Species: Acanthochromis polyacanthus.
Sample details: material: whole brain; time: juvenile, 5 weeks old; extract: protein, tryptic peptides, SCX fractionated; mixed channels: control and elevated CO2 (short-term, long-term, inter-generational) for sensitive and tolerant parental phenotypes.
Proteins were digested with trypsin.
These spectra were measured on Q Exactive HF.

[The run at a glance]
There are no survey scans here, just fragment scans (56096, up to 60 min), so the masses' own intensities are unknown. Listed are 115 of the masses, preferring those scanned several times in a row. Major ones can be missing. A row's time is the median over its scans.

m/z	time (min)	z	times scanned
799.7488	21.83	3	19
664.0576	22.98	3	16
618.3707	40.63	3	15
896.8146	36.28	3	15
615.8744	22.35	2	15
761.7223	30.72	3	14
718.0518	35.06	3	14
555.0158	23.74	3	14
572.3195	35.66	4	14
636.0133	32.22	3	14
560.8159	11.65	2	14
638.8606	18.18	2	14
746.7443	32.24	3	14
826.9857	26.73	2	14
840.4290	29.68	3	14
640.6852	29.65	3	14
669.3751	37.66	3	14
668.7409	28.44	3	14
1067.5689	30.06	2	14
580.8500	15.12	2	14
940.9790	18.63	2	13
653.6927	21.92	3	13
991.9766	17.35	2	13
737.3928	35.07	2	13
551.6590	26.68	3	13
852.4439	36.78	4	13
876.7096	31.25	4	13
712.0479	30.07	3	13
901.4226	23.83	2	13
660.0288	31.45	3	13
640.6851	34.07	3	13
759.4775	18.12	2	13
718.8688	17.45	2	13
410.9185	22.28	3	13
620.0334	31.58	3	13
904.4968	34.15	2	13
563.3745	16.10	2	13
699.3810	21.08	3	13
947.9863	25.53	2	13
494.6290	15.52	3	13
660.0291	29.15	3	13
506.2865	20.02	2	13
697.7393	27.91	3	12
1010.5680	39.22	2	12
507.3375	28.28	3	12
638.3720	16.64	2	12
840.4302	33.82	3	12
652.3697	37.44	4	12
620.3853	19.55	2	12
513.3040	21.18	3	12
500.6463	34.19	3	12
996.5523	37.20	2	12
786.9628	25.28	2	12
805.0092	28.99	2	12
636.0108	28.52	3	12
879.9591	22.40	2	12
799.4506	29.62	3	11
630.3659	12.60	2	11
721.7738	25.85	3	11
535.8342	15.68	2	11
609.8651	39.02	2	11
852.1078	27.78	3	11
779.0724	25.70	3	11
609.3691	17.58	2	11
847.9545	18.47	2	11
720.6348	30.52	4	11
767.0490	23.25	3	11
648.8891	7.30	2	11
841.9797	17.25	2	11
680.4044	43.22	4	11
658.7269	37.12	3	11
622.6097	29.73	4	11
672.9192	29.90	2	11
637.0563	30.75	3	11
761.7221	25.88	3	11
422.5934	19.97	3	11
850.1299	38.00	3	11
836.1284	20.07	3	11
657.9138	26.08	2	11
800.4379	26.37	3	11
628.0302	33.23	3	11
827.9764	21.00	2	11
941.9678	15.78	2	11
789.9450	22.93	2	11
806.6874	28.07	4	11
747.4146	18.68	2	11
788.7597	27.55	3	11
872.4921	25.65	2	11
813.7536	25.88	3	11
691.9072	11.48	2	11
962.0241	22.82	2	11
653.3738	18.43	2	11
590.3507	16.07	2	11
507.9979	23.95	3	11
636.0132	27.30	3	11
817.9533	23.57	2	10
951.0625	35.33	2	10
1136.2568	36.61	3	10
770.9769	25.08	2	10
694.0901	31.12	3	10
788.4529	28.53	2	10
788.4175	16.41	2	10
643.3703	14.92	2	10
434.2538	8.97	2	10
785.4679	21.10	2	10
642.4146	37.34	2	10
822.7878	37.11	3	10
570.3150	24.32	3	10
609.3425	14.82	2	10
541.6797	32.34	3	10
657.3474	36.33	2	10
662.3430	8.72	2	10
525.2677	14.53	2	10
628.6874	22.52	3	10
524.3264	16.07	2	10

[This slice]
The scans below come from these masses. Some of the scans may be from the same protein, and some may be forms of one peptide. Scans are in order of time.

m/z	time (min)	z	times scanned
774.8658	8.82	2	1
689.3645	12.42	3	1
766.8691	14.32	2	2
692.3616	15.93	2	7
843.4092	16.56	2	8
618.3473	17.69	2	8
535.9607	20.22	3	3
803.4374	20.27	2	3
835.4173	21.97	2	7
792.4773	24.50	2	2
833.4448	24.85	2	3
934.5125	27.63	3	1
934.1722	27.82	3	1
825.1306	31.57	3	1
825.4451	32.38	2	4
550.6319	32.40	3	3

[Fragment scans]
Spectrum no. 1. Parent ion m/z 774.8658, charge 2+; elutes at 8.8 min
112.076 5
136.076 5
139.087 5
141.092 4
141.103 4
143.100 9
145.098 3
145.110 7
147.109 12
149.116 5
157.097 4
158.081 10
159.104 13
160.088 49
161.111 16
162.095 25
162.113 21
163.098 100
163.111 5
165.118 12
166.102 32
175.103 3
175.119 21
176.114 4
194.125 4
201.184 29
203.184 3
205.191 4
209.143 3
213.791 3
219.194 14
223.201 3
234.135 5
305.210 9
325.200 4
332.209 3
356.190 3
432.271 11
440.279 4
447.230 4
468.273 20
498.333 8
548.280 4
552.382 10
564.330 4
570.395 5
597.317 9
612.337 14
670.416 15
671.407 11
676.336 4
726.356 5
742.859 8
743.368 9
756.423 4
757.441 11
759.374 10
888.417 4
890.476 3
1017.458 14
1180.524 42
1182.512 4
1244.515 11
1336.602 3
Annotated peaks:
  175.119 y1+ +R
  447.230 y4+ +SAN
  548.280 y5+ +T
  676.336 y6+ +Q
  468.273 b1+ +(itraq8)-Y
  597.317 b2+ +E
  726.356 b3+ +E
  759.374 y7-CH4SO+
  888.417 y8-CH4SO+
  1017.458 y9-CH4SO+
  440.279 a1+
  136.076 imm Y
  305.210 intact tag
Call: (itraq8)-YEEM(ox)QTSANR
Match confidence: 90%

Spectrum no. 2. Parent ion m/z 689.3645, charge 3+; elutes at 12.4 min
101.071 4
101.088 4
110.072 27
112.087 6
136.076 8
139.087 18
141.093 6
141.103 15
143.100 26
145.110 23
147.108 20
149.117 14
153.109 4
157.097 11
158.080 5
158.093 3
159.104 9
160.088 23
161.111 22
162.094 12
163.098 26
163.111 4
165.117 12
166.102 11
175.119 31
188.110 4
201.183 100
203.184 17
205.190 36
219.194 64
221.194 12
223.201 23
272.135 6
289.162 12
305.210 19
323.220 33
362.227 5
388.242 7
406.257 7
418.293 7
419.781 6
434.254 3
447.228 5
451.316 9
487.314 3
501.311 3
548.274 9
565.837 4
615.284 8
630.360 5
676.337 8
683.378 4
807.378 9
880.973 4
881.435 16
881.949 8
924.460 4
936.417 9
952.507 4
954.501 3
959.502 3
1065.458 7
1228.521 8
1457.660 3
Relative to scan 1, the neutral mass is about 517.35 Da heavier. Shared peaks include that scan's y1+, y4+, y5+ and y6+.
Annotated peaks:
  175.119 y1+ +R
  289.162 y2+ +N
  447.228 y4+ +SA
  548.274 y5+ +T
  676.337 y6+ +Q
  807.378 y7+ +M
  936.417 y8+ +E
  1065.458 y9+ +E
  1228.521 y10+ +Y
  406.257 b1+ +(itraq8)-T
  419.781 b2++ +K(itraq8)
  501.311 b3++ +Y
  565.837 b4++ +E
  630.360 b5++ +E
  158.093 y1-NH3+
  272.135 y2-NH3+
  101.071 imm Q
  112.087 imm R-NH3
  136.076 imm Y
  305.210 intact tag
Call: (itraq8)-TK(itraq8)YEEMQTSANR
Match confidence: 99%

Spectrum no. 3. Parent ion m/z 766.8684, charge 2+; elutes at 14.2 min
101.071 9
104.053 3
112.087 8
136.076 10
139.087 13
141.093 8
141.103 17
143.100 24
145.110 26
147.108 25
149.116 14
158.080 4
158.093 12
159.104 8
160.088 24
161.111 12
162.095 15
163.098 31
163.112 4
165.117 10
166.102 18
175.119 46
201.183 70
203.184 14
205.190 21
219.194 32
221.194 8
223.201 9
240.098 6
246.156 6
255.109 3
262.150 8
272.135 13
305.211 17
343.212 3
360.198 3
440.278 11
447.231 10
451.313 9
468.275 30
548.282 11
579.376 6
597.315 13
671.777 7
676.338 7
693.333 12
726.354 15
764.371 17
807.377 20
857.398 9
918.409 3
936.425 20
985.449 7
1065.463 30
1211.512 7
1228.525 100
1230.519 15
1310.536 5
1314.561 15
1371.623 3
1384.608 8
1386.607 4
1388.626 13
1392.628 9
Against scan 1, the neutral mass is about 15.99 Da lighter. The peaks in common include scan 1's b1+, b2+, b3+, y1+, y4+, y5+ and y6+.
Annotated peaks:
  175.119 y1+ +R
  360.198 y3+ +AN
  447.231 y4+ +S
  548.282 y5+ +T
  676.338 y6+ +Q
  807.377 y7+ +M
  936.425 y8+ +E
  1065.463 y9+ +E
  468.275 b1+ +(itraq8)-Y
  597.315 b2+ +E
  726.354 b3+ +E
  857.398 b4+ +M
  985.449 b5+ +Q
  158.093 y1-NH3+
  272.135 y2-NH3+
  918.409 y8-H2O+
  440.278 a1+
  101.071 imm Q
  104.053 imm M
  112.087 imm R-NH3
  136.076 imm Y
  305.211 intact tag
Call: (itraq8)-YEEMQTSANR
Match confidence: 99%

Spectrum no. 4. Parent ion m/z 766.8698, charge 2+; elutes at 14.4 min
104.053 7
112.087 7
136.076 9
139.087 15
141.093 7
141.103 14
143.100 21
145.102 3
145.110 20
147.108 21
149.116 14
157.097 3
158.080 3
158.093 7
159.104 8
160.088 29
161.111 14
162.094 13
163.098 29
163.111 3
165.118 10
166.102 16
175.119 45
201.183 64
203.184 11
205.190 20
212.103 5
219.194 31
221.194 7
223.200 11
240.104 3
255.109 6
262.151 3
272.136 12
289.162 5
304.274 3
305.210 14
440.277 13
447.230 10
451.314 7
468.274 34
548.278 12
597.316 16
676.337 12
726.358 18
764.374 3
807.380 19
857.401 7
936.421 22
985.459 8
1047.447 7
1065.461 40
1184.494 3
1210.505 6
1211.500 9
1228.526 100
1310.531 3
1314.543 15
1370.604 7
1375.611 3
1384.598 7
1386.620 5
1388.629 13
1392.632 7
The same precursor as scan 3 and at about the same time. The peaks in common include scan 3's b5+, y1+, y4+, y5+, y6+, y7+, y8+ and y9+.
Annotated peaks:
  175.119 y1+ +R
  289.162 y2+ +N
  447.230 y4+ +SA
  548.278 y5+ +T
  676.337 y6+ +Q
  807.380 y7+ +M
  936.421 y8+ +E
  1065.461 y9+ +E
  468.274 b1+ +(itraq8)-Y
  597.316 b2+ +E
  726.358 b3+ +E
  857.401 b4+ +M
  985.459 b5+ +Q
  158.093 y1-NH3+
  272.136 y2-NH3+
  1047.447 y9-H2O+
  440.277 a1+
  104.053 imm M
  112.087 imm R-NH3
  136.076 imm Y
  305.210 intact tag
Call: (itraq8)-YEEMQTSANR
Match confidence: 99%

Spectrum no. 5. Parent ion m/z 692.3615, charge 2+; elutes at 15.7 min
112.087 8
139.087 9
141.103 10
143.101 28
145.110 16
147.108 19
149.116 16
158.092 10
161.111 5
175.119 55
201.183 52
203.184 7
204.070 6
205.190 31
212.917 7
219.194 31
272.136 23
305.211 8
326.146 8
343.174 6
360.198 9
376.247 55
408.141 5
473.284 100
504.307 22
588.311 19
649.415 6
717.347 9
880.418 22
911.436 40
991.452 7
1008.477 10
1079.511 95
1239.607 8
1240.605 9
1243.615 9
Annotated peaks:
  175.119 y1+ +R
  360.198 y3+ +AN
  473.284 y4+ +I
  588.311 y5+ +D
  717.347 y6+ +E
  880.418 y7+ +Y
  1008.477 y8+ +Q
  376.247 b1+ +(itraq8)-A
  504.307 b2+ +Q
  911.436 b5+ +YED
  158.092 y1-NH3+
  272.136 y2-NH3+
  343.174 y3-NH3+
  991.452 y8-NH3+
  408.141 YED internal
  112.087 imm R-NH3
  305.211 intact tag
Call: (itraq8)-AQYEDIANR
Match confidence: 99%

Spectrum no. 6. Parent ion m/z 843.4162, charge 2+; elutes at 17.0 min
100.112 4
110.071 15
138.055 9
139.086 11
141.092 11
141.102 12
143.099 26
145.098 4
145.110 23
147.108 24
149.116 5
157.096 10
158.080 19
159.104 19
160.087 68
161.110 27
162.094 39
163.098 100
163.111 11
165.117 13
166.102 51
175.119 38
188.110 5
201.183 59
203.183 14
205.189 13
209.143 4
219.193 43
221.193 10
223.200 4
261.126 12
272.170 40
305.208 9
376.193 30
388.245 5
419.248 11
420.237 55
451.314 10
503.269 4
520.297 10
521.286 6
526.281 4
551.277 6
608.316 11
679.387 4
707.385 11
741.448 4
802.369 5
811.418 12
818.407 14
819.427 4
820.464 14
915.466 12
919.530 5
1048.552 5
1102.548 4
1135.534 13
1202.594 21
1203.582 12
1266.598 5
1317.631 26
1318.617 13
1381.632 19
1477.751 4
Annotated peaks:
  175.119 y1+ +R
  376.193 y3+ +NS
  1266.598 y11+
  420.237 b1+ +(itraq8)-D
  521.286 b2+ +T
  608.316 b3+ +S
  707.385 b4+ +V
  820.464 b5+ +I
  919.530 b6+ +V
  802.369 y7-CH4SO+
  1202.594 y11-CH4SO+
  503.269 b2-H2O+
  679.387 a4+
  811.418 precursor-CH4SO++
Call: (itraq8)-DTSVIVEM(ox)DNSR
Match confidence: 99%

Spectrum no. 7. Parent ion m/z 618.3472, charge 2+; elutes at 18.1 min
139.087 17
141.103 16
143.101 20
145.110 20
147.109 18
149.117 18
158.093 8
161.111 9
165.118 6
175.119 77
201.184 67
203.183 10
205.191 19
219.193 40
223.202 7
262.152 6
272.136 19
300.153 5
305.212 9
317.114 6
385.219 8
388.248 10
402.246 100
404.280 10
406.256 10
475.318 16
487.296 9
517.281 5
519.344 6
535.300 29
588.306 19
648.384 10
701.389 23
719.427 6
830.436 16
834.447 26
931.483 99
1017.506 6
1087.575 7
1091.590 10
Annotated peaks:
  175.119 y1+ +R
  402.246 y3+ +LN
  517.281 y4+ +D
  588.306 y5+ +A
  701.389 y6+ +I
  830.436 y7+ +E
  406.256 b1+ +(itraq8)-T
  535.300 b2+ +E
  648.384 b3+ +I
  719.427 b4+ +A
  834.447 b5+ +D
  158.093 y1-NH3+
  272.136 y2-NH3+
  385.219 y3-NH3+
  300.153 IAD internal
  305.212 intact tag
Call: (itraq8)-TEIADLNR
Match confidence: 99%

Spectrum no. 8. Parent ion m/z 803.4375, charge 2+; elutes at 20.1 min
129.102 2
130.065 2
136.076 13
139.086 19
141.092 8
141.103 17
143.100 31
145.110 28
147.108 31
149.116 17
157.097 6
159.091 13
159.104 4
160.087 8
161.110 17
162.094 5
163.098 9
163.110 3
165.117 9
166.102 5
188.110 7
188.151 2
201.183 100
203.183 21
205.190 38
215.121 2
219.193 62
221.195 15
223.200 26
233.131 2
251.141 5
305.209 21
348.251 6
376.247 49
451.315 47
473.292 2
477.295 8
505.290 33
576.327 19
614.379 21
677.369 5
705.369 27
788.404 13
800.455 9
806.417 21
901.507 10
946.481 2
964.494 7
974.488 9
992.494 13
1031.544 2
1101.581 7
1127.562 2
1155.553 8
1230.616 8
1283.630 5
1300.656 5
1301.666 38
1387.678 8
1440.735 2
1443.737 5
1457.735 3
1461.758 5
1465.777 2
Annotated peaks:
  451.315 y1+ +K(itraq8)
  614.379 y2+ +Y
  800.455 y3+ +W
  901.507 y4+ +T
  1101.581 y6+ +AE
  1230.616 y7+ +E
  376.247 b1+ +(itraq8)-A
  505.290 b2+ +E
  576.327 b3+ +A
  705.369 b4+ +E
  806.417 b5+ +T
  992.494 b6+ +W
  1155.553 b7+ +Y
  788.404 b5-H2O+
  974.488 b6-H2O+
  348.251 a1+
  477.295 a2+
  677.369 a4+
  964.494 a6+
  1127.562 a7+
  136.076 imm Y
  159.091 imm W
  305.209 intact tag
Call: (itraq8)-AEAETWYK(itraq8)
Match confidence: 99%

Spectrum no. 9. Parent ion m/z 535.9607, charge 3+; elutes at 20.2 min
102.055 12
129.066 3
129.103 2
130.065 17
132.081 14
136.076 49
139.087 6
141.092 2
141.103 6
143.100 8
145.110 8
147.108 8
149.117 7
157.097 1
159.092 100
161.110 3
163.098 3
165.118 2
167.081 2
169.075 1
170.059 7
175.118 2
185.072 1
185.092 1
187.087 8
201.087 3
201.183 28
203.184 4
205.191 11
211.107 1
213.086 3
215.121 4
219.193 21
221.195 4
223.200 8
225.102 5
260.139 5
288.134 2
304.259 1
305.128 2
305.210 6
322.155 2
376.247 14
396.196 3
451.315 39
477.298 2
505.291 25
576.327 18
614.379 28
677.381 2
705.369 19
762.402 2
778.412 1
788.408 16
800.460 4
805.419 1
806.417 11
Same neutral mass as scan 8, at another charge and at about the same time. Recurring here: scan 8's b1+, b2+, b3+, b4+, b5+, y1+, y2+ and y3+.
Annotated peaks:
  451.315 y1+ +K(itraq8)
  614.379 y2+ +Y
  800.460 y3+ +W
  376.247 b1+ +(itraq8)-A
  505.291 b2+ +E
  576.327 b3+ +A
  705.369 b4+ +E
  806.417 b5+ +T
  788.408 b5-H2O+
  477.298 a2+
  201.087 EA internal
  260.139 TW-CO internal
  288.134 TW internal
  102.055 imm E
  136.076 imm Y
  159.092 imm W
  305.210 intact tag
Call: (itraq8)-AEAETWYK(itraq8)
Match confidence: 99%

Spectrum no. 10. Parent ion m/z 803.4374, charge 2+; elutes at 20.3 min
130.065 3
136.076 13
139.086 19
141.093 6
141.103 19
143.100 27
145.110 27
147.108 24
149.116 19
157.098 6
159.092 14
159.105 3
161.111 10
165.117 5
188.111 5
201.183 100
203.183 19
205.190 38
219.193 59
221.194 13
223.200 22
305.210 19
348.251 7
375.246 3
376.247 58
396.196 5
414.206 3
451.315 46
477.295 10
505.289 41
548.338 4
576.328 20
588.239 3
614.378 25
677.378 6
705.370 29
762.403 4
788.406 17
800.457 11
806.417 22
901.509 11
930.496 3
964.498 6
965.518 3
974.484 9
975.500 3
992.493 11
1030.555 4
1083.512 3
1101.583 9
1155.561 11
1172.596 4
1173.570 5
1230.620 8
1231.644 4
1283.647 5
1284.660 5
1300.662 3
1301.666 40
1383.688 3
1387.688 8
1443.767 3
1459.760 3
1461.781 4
Same neutral mass as scan 9, at another charge and at about the same time. Recurring here: that scan's b1+, b2+, b3+, b4+, b5+, y1+, y2+ and y3+.
Annotated peaks:
  451.315 y1+ +K(itraq8)
  614.378 y2+ +Y
  800.457 y3+ +W
  901.509 y4+ +T
  1030.555 y5+ +E
  1101.583 y6+ +A
  1230.620 y7+ +E
  376.247 b1+ +(itraq8)-A
  505.289 b2+ +E
  576.328 b3+ +A
  705.370 b4+ +E
  806.417 b5+ +T
  992.493 b6+ +W
  1155.561 b7+ +Y
  788.406 b5-H2O+
  974.484 b6-H2O+
  348.251 a1+
  477.295 a2+
  548.338 a3+
  677.378 a4+
  964.498 a6+
  136.076 imm Y
  159.092 imm W
  305.210 intact tag
Call: (itraq8)-AEAETWYK(itraq8)
Match confidence: 99%

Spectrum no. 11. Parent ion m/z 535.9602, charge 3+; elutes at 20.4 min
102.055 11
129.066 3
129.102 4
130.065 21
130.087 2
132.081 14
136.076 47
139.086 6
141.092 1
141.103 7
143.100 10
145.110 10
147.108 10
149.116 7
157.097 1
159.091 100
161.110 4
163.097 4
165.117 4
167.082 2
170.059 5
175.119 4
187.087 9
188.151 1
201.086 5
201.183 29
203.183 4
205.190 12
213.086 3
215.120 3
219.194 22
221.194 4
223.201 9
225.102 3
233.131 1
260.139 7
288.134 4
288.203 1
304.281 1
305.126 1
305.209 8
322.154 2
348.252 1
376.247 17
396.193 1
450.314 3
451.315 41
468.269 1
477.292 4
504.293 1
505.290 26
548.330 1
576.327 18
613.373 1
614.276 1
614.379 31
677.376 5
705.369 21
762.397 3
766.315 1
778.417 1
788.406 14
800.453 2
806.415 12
The same neutral mass as scan 10, at another charge and at about the same time. Recurring here: scan 10's b1+, b2+, b3+, b4+, b5+, y1+, y2+ and y3+.
Annotated peaks:
  451.315 y1+ +K(itraq8)
  614.379 y2+ +Y
  800.453 y3+ +W
  376.247 b1+ +(itraq8)-A
  505.290 b2+ +E
  576.327 b3+ +A
  705.369 b4+ +E
  806.415 b5+ +T
  788.406 b5-H2O+
  348.252 a1+
  477.292 a2+
  548.330 a3+
  677.376 a4+
  778.417 a5+
  201.086 EA internal
  260.139 TW-CO internal
  288.134 TW internal
  102.055 imm E
  136.076 imm Y
  159.091 imm W
  305.209 intact tag
Call: (itraq8)-AEAETWYK(itraq8)
Match confidence: 99%

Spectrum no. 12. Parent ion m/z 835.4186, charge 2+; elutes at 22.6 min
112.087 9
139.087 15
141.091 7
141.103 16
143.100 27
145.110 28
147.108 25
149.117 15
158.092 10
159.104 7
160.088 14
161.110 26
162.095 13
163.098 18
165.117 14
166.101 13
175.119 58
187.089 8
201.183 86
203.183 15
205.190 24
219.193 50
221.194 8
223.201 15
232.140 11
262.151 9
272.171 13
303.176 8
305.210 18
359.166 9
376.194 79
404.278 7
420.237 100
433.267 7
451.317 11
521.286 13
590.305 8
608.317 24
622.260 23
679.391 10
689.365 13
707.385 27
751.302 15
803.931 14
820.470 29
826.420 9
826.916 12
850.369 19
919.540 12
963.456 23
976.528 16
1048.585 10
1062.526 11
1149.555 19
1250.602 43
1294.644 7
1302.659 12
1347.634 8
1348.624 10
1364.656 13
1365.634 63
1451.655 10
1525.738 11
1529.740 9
Against scan 6, the neutral mass is about 16.00 Da lighter. Recurring here: scan 6's b1+, b2+, b3+, b4+, b5+, b6+, y1+ and y3+. Shifted by that mass: that scan's y11+ to 1250.602.
Annotated peaks:
  175.119 y1+ +R
  262.151 y2+ +S
  376.194 y3+ +N
  622.260 y5+ +MD
  751.302 y6+ +E
  850.369 y7+ +V
  963.456 y8+ +I
  1062.526 y9+ +V
  1149.555 y10+ +S
  1250.602 y11+ +T
  420.237 b1+ +(itraq8)-D
  521.286 b2+ +T
  608.317 b3+ +S
  707.385 b4+ +V
  820.470 b5+ +I
  919.540 b6+ +V
  1048.585 b7+ +E
  1294.644 b9+ +MD
  158.092 y1-NH3+
  359.166 y3-NH3+
  590.305 b3-H2O+
  679.391 a4+
  826.420 precursor-H2O++
  826.916 precursor-NH3++
  112.087 imm R-NH3
  305.210 intact tag
Call: (itraq8)-DTSVIVEMDNSR
Match confidence: 99%

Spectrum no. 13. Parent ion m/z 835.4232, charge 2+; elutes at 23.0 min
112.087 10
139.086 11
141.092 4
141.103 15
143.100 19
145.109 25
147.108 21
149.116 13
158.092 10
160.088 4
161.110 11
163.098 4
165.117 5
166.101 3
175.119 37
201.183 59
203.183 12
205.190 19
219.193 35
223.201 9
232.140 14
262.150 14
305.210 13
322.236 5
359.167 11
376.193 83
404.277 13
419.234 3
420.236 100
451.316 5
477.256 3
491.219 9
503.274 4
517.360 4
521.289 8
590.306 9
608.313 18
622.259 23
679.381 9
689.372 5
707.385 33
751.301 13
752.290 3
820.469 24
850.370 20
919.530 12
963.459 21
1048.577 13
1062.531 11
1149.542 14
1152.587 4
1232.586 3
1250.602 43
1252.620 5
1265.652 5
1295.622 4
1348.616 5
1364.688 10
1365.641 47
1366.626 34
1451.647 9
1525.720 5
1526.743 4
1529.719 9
The same precursor as scan 12 and at about the same time. Recurring here: scan 12's y3+, y5+, y6+, y7+, y8+, y9+, y10+ and y11+.
Annotated peaks:
  175.119 y1+ +R
  262.150 y2+ +S
  376.193 y3+ +N
  491.219 y4+ +D
  622.259 y5+ +M
  751.301 y6+ +E
  850.370 y7+ +V
  963.459 y8+ +I
  1062.531 y9+ +V
  1149.542 y10+ +S
  1250.602 y11+ +T
  420.236 b1+ +(itraq8)-D
  521.289 b2+ +T
  608.313 b3+ +S
  707.385 b4+ +V
  820.469 b5+ +I
  919.530 b6+ +V
  1048.577 b7+ +E
  158.092 y1-NH3+
  359.167 y3-NH3+
  1232.586 y11-H2O+
  503.274 b2-H2O+
  590.306 b3-H2O+
  689.372 b4-H2O+
  112.087 imm R-NH3
  305.210 intact tag
Call: (itraq8)-DTSVIVEMDNSR
Match confidence: 99%

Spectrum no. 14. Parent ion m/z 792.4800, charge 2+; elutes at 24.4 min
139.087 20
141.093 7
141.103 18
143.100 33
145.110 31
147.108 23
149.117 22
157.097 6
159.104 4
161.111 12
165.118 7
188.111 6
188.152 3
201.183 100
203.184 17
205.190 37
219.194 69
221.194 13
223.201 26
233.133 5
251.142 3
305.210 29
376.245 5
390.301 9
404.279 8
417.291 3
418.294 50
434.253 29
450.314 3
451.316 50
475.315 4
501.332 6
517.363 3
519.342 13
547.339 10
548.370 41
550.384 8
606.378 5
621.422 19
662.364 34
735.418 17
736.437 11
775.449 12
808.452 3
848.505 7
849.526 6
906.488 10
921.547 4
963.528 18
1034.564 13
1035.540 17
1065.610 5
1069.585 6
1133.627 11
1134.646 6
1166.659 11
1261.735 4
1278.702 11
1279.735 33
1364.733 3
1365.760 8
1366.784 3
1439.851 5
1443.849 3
Annotated peaks:
  451.316 y1+ +K(itraq8)
  550.384 y2+ +V
  621.422 y3+ +A
  736.437 y4+ +D
  849.526 y5+ +I
  1065.610 y7+ +SE
  1166.659 y8+ +T
  418.294 b1+ +(itraq8)-L
  519.342 b2+ +T
  606.378 b3+ +S
  735.418 b4+ +E
  848.505 b5+ +I
  963.528 b6+ +D
  1034.564 b7+ +A
  1133.627 b8+ +V
  501.332 b2-H2O+
  390.301 a1+
  305.210 intact tag
Call: (itraq8)-LTSEIDAVK(itraq8)
Match confidence: 99%
Probable second peptide in the scan: (itraq8)-ELDIMEPK(itraq8) (2+, m/z 791.95): b2+ 547.339, y2+ 548.370, b3+ 662.364, b4+ 775.449, y4+ 808.452, b5+ 906.488

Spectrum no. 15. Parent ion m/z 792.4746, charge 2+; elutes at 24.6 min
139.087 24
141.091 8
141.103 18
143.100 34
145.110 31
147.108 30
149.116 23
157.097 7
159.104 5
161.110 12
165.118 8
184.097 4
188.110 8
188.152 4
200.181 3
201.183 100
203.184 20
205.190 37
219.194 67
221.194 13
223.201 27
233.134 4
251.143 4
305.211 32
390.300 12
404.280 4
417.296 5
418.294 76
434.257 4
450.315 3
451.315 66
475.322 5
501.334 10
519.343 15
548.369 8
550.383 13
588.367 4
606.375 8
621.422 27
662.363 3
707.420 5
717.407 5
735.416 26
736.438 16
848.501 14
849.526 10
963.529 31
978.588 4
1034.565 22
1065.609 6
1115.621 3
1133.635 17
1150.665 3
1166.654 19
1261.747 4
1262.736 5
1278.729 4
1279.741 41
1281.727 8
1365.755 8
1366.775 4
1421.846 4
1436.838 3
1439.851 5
Same precursor as scan 14 and at about the same time. Shared peaks include scan 14's b7+, b8+, y1+, y2+, y3+, y5+, y7+ and y8+.
Annotated peaks:
  451.315 y1+ +K(itraq8)
  550.383 y2+ +V
  621.422 y3+ +A
  849.526 y5+ +ID
  1065.609 y7+ +SE
  1166.654 y8+ +T
  418.294 b1+ +(itraq8)-L
  519.343 b2+ +T
  606.375 b3+ +S
  735.416 b4+ +E
  848.501 b5+ +I
  963.529 b6+ +D
  1034.565 b7+ +A
  1133.635 b8+ +V
  501.334 b2-H2O+
  588.367 b3-H2O+
  717.407 b4-H2O+
  1115.621 b8-H2O+
  390.300 a1+
  707.420 a4+
  305.211 intact tag
Call: (itraq8)-LTSEIDAVK(itraq8)
Match confidence: 99%

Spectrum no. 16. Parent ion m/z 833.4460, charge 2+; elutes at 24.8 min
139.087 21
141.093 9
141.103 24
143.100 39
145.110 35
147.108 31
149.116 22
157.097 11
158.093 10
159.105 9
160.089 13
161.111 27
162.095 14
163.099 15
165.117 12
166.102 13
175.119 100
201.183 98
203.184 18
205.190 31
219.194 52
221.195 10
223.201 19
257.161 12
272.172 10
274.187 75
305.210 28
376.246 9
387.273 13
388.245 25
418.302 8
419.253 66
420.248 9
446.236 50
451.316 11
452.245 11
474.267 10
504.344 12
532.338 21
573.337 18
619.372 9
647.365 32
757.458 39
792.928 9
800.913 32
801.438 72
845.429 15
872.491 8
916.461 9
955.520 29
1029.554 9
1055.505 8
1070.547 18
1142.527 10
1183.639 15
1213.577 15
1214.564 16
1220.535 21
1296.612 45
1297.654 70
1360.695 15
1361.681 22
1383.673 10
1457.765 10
Annotated peaks:
  175.119 y1+ +R
  274.187 y2+ +V
  474.267 y4+ +AE
  573.337 y5+ +V
  757.458 y7+ +AI
  872.491 y8+ +D
  419.253 b1+ +(itraq8)-N
  532.338 b2+ +L
  647.365 b3+ +D
  158.093 y1-NH3+
  257.161 y2-NH3+
  955.520 y9-CH4SO+
  1070.547 y10-CH4SO+
  1183.639 y11-CH4SO+
  845.429 b5-CH4SO+
  916.461 b6-CH4SO+
  1029.554 b7-CH4SO+
  504.344 a2+
  619.372 a3+
  801.438 precursor-CH4SO++
  305.210 intact tag
Call: (itraq8)-NLDM(ox)DAIVAEVR
Match confidence: 99%

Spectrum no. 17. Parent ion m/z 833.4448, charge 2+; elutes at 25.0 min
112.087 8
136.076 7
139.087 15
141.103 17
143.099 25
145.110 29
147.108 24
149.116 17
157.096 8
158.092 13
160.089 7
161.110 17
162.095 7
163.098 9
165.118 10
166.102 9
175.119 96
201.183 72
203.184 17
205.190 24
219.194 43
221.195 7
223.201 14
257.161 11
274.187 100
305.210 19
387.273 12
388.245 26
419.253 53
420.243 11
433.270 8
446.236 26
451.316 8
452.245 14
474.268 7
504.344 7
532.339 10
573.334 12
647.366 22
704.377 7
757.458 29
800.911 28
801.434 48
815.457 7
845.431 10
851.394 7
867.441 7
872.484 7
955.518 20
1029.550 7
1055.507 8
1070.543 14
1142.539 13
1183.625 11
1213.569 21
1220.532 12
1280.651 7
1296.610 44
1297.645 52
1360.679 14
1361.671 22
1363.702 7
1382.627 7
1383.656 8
The same precursor as scan 16 and at about the same time. Recurring here: scan 16's b2+, b3+, y1+, y2+, y4+, y5+, y7+ and y8+.
Annotated peaks:
  175.119 y1+ +R
  274.187 y2+ +V
  474.268 y4+ +AE
  573.334 y5+ +V
  757.458 y7+ +AI
  872.484 y8+ +D
  419.253 b1+ +(itraq8)-N
  532.339 b2+ +L
  647.366 b3+ +D
  158.092 y1-NH3+
  257.161 y2-NH3+
  955.518 y9-CH4SO+
  1070.543 y10-CH4SO+
  1183.625 y11-CH4SO+
  845.431 b5-CH4SO+
  1029.550 b7-CH4SO+
  504.344 a2+
  112.087 imm R-NH3
  305.210 intact tag
Call: (itraq8)-NLDM(ox)DAIVAEVR
Match confidence: 99%

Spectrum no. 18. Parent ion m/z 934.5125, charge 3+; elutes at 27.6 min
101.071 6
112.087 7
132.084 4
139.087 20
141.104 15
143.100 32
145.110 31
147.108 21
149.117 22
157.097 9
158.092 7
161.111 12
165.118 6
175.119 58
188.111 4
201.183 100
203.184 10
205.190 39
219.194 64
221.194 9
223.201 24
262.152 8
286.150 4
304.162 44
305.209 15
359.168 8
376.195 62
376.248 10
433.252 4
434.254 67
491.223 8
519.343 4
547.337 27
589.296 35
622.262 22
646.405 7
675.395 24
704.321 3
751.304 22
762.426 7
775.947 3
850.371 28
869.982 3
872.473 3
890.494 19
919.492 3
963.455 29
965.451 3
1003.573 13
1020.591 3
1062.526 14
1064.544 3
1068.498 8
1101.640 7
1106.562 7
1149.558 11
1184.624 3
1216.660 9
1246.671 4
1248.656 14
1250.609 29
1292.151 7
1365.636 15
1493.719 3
Annotated peaks:
  175.119 y1+ +R
  262.152 y2+ +S
  376.195 y3+ +N
  491.223 y4+ +D
  622.262 y5+ +M
  751.304 y6+ +E
  850.371 y7+ +V
  963.455 y8+ +I
  1062.526 y9+ +V
  1149.558 y10+ +S
  1250.609 y11+ +T
  1365.636 y12+ +D
  434.254 b1+ +(itraq8)-E
  547.337 b2+ +L
  675.395 b3+ +Q
  762.426 b4+ +S
  890.494 b5+ +Q
  1003.573 b6+ +I
  775.947 b8++ +K(itraq8)D
  869.982 b10++ +TS
  158.092 y1-NH3+
  359.168 y3-NH3+
  872.473 b5-H2O+
  519.343 a2+
  101.071 imm Q
  112.087 imm R-NH3
Call: (itraq8)-ELQSQIK(itraq8)DTSVIVEMDNSR selected as M+1
Match confidence: 90%

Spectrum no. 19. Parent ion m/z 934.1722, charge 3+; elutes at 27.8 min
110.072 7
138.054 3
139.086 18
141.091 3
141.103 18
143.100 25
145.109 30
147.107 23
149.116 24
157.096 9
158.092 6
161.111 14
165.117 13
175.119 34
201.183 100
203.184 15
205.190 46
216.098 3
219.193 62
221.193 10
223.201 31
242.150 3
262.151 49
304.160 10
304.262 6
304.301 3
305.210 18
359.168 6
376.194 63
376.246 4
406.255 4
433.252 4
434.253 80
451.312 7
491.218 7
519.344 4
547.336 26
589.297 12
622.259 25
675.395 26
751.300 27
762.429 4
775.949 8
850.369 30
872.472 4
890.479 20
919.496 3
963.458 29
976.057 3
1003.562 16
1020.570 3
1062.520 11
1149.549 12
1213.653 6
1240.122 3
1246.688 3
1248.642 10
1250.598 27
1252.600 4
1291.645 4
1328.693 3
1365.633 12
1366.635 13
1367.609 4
Against scan 13, this peptide measures about 1130.66 Da heavier. The peaks in common include scan 13's y4+, y5+, y6+, y7+, y8+, y9+, y10+ and y11+.
Annotated peaks:
  175.119 y1+ +R
  262.151 y2+ +S
  376.194 y3+ +N
  491.218 y4+ +D
  622.259 y5+ +M
  751.300 y6+ +E
  850.369 y7+ +V
  963.458 y8+ +I
  1062.520 y9+ +V
  1149.549 y10+ +S
  1250.598 y11+ +T
  1365.633 y12+ +D
  434.253 b1+ +(itraq8)-E
  547.336 b2+ +L
  675.395 b3+ +Q
  762.429 b4+ +S
  890.479 b5+ +Q
  1003.562 b6+ +I
  775.949 b8++ +K(itraq8)D
  976.057 b12++
  158.092 y1-NH3+
  359.168 y3-NH3+
  872.472 b5-H2O+
  406.255 a1+
  519.344 a2+
  216.098 QS internal
  242.150 LQ internal
  305.210 intact tag
  1366.635 y12+ 13C
Call: (itraq8)-ELQSQIK(itraq8)DTSVIVEMDNSR
Match confidence: 99%

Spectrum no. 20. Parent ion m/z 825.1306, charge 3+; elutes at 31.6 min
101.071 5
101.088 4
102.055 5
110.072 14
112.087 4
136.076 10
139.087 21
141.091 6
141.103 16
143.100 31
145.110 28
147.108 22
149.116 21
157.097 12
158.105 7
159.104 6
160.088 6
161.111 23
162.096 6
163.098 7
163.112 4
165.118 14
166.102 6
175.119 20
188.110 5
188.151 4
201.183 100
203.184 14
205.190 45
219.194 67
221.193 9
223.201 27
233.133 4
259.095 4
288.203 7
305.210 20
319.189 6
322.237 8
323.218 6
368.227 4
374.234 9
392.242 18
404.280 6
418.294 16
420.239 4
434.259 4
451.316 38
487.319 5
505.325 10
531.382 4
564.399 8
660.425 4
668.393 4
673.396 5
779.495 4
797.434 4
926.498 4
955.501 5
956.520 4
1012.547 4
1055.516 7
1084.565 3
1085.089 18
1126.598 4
Annotated peaks:
  451.316 y1+ +K(itraq8)
  564.399 y2+ +I
  779.495 y4+ +SQ
  392.242 b1+ +(itraq8)-S
  505.325 b2+ +I
  668.393 b3+ +Y
  797.434 b4+ +E
  1055.516 b6+ +EE
  955.501 b13++
  487.319 b2-H2O+
  101.071 imm Q
  102.055 imm E
  112.087 imm R-NH3
  136.076 imm Y
  305.210 intact tag
Call: (itraq8)-SIYEEELRELQSQIK(itraq8)
Match confidence: 90%

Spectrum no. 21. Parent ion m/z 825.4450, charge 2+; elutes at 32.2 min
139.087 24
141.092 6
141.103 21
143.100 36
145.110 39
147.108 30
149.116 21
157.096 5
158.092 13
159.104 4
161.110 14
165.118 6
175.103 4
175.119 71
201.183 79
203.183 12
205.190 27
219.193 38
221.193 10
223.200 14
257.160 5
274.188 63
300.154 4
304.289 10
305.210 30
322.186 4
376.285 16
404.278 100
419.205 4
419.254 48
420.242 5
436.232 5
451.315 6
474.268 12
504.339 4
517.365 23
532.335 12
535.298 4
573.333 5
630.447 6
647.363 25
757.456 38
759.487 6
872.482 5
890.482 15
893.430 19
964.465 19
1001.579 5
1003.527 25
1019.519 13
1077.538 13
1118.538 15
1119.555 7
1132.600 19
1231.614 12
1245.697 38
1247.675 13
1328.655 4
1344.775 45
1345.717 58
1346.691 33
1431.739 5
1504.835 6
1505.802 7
Compared with scan 17, the neutral mass is about 16.00 Da lighter. Shared peaks include that scan's b2+, b3+, y1+, y2+, y4+, y5+, y7+ and y8+.
Annotated peaks:
  175.119 y1+ +R
  274.188 y2+ +V
  474.268 y4+ +AE
  573.333 y5+ +V
  757.456 y7+ +AI
  872.482 y8+ +D
  1003.527 y9+ +M
  1118.538 y10+ +D
  1231.614 y11+ +L
  419.254 b1+ +(itraq8)-N
  532.335 b2+ +L
  647.363 b3+ +D
  893.430 b5+ +MD
  964.465 b6+ +A
  1077.538 b7+ +I
  1247.675 b9+ +VA
  158.092 y1-NH3+
  257.160 y2-NH3+
  504.339 a2+
  300.154 DAI internal
  305.210 intact tag
Call: (itraq8)-NLDMDAIVAEVR
Match confidence: 99%
Probable second peptide in the scan: (itraq8)-VILENQIVNFR (2+, m/z 824.99): y2+ 322.186, y3+ 436.232, b2+ 517.365, y4+ 535.298, b3+ 630.447, b4+ 759.487, y7+ 890.482, y8+ 1019.519, y9+ 1132.600, y10+ 1245.697

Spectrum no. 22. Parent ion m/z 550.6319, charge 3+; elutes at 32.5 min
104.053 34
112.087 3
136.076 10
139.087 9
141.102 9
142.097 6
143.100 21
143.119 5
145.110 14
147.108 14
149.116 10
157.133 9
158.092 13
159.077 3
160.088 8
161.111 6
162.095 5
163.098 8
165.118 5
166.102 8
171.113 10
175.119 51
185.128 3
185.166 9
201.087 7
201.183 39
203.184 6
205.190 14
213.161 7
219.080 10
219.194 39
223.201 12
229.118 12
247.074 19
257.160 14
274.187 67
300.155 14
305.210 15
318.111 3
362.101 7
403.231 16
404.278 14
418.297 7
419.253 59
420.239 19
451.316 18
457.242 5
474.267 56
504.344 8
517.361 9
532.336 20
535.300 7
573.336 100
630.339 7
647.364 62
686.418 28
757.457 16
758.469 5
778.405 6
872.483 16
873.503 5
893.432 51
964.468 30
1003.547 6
The same neutral mass as scan 21, in a different charge state and at about the same time. Recurring here: scan 21's b5+, b6+, y1+, y2+, y4+, y5+, y7+ and y8+.
Annotated peaks:
  175.119 y1+ +R
  274.187 y2+ +V
  403.231 y3+ +E
  474.267 y4+ +A
  573.336 y5+ +V
  686.418 y6+ +I
  757.457 y7+ +A
  872.483 y8+ +D
  419.253 b1+ +(itraq8)-N
  532.336 b2+ +L
  647.364 b3+ +D
  778.405 b4+ +M
  893.432 b5+ +D
  964.468 b6+ +A
  158.092 y1-NH3+
  257.160 y2-NH3+
  457.242 y4-NH3+
  630.339 b3-NH3+
  504.344 a2+
  143.119 VA-CO internal
  157.133 AI-CO internal
  171.113 VA internal
  185.128 AI internal
  185.166 IV-CO internal
  201.087 AE internal
  213.161 IV internal
  219.080 DM-CO internal
  229.118 LD internal
  247.074 DM internal
  300.155 DAI internal
  318.111 MDA internal
  362.101 DMD internal
  104.053 imm M
  112.087 imm R-NH3
  305.210 intact tag
Call: (itraq8)-NLDMDAIVAEVR
Match confidence: 99%

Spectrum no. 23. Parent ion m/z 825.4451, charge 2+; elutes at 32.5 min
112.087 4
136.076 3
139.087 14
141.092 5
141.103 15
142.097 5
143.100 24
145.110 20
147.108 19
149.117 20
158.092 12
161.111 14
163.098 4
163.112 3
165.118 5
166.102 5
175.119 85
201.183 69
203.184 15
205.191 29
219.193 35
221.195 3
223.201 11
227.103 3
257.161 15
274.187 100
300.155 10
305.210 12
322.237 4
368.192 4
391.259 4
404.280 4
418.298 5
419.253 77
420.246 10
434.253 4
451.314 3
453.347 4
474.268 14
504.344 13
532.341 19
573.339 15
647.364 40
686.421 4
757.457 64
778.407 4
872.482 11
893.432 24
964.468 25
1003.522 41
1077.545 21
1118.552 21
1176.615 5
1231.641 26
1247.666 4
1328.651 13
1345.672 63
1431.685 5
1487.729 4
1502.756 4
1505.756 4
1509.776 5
The same precursor as scan 21 and at about the same time. Recurring here: scan 21's y2+, y4+, y5+, y7+, y8+, y9+, y10+ and y11+.
Annotated peaks:
  175.119 y1+ +R
  274.187 y2+ +V
  474.268 y4+ +AE
  573.339 y5+ +V
  686.421 y6+ +I
  757.457 y7+ +A
  872.482 y8+ +D
  1003.522 y9+ +M
  1118.552 y10+ +D
  1231.641 y11+ +L
  419.253 b1+ +(itraq8)-N
  532.341 b2+ +L
  647.364 b3+ +D
  778.407 b4+ +M
  893.432 b5+ +D
  964.468 b6+ +A
  1077.545 b7+ +I
  1176.615 b8+ +V
  1247.666 b9+ +A
  158.092 y1-NH3+
  257.161 y2-NH3+
  391.259 a1+
  504.344 a2+
  300.155 DAI internal
  112.087 imm R-NH3
Call: (itraq8)-NLDMDAIVAEVR
Match confidence: 99%

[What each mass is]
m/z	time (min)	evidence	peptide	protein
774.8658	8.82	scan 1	(itraq8)-YEEM(ox)QTSANR	Keratin 8 (A0A3Q1GSQ6) (or a close relative)
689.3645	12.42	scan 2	(itraq8)-TK(itraq8)YEEMQTSANR	Keratin 8 (A0A3Q1GSQ6) (or a close relative)
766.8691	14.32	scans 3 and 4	(itraq8)-YEEMQTSANR	Keratin 8 (A0A3Q1GSQ6) (or a close relative)
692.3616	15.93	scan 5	(itraq8)-AQYEDIANR	Keratin 8 (A0A3Q1GSQ6) (or a close relative)
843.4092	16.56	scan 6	(itraq8)-DTSVIVEM(ox)DNSR	Keratin 8 (A0A3Q1GSQ6) (or a close relative)
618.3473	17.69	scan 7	(itraq8)-TEIADLNR	Keratin 8 (A0A3Q1GSQ6) (or a close relative)
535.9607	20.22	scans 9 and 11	(itraq8)-AEAETWYK(itraq8)	Keratin 8 (A0A3Q1GSQ6) (or a close relative)
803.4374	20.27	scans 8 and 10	(itraq8)-AEAETWYK(itraq8)	Keratin 8 (A0A3Q1GSQ6) (or a close relative)
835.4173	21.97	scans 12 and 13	(itraq8)-DTSVIVEMDNSR	Keratin 8 (A0A3Q1GSQ6) (or a close relative)
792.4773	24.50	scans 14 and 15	(itraq8)-LTSEIDAVK(itraq8)	Keratin 8 (A0A3Q1GSQ6) (or a close relative)
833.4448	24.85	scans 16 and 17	(itraq8)-NLDM(ox)DAIVAEVR	Keratin 8 (A0A3Q1GSQ6) (or a close relative)
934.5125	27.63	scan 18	(itraq8)-ELQSQIK(itraq8)DTSVIVEMDNSR selected as M+1	Keratin 8 (A0A3Q1GSQ6) (or a close relative)
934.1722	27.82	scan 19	(itraq8)-ELQSQIK(itraq8)DTSVIVEMDNSR	Keratin 8 (A0A3Q1GSQ6) (or a close relative)
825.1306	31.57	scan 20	(itraq8)-SIYEEELRELQSQIK(itraq8)	Keratin 8 (A0A3Q1GSQ6) (or a close relative)
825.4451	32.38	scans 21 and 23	(itraq8)-NLDMDAIVAEVR	Keratin 8 (A0A3Q1GSQ6) (or a close relative)
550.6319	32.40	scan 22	(itraq8)-NLDMDAIVAEVR	Keratin 8 (A0A3Q1GSQ6) (or a close relative)

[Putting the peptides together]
- Scans 1, 2, 3, 4, 5, 6, 7, 8, 9, 10, 11, 12, 13, 14, 15, 16, 17, 18, 19, 20, 21, 22 and 23: 10 peptides of Keratin 8 (A0A3Q1GSQ6). These scans cover residues 250-297, 300-319, 329-336 and 341-349 of its 525 residues.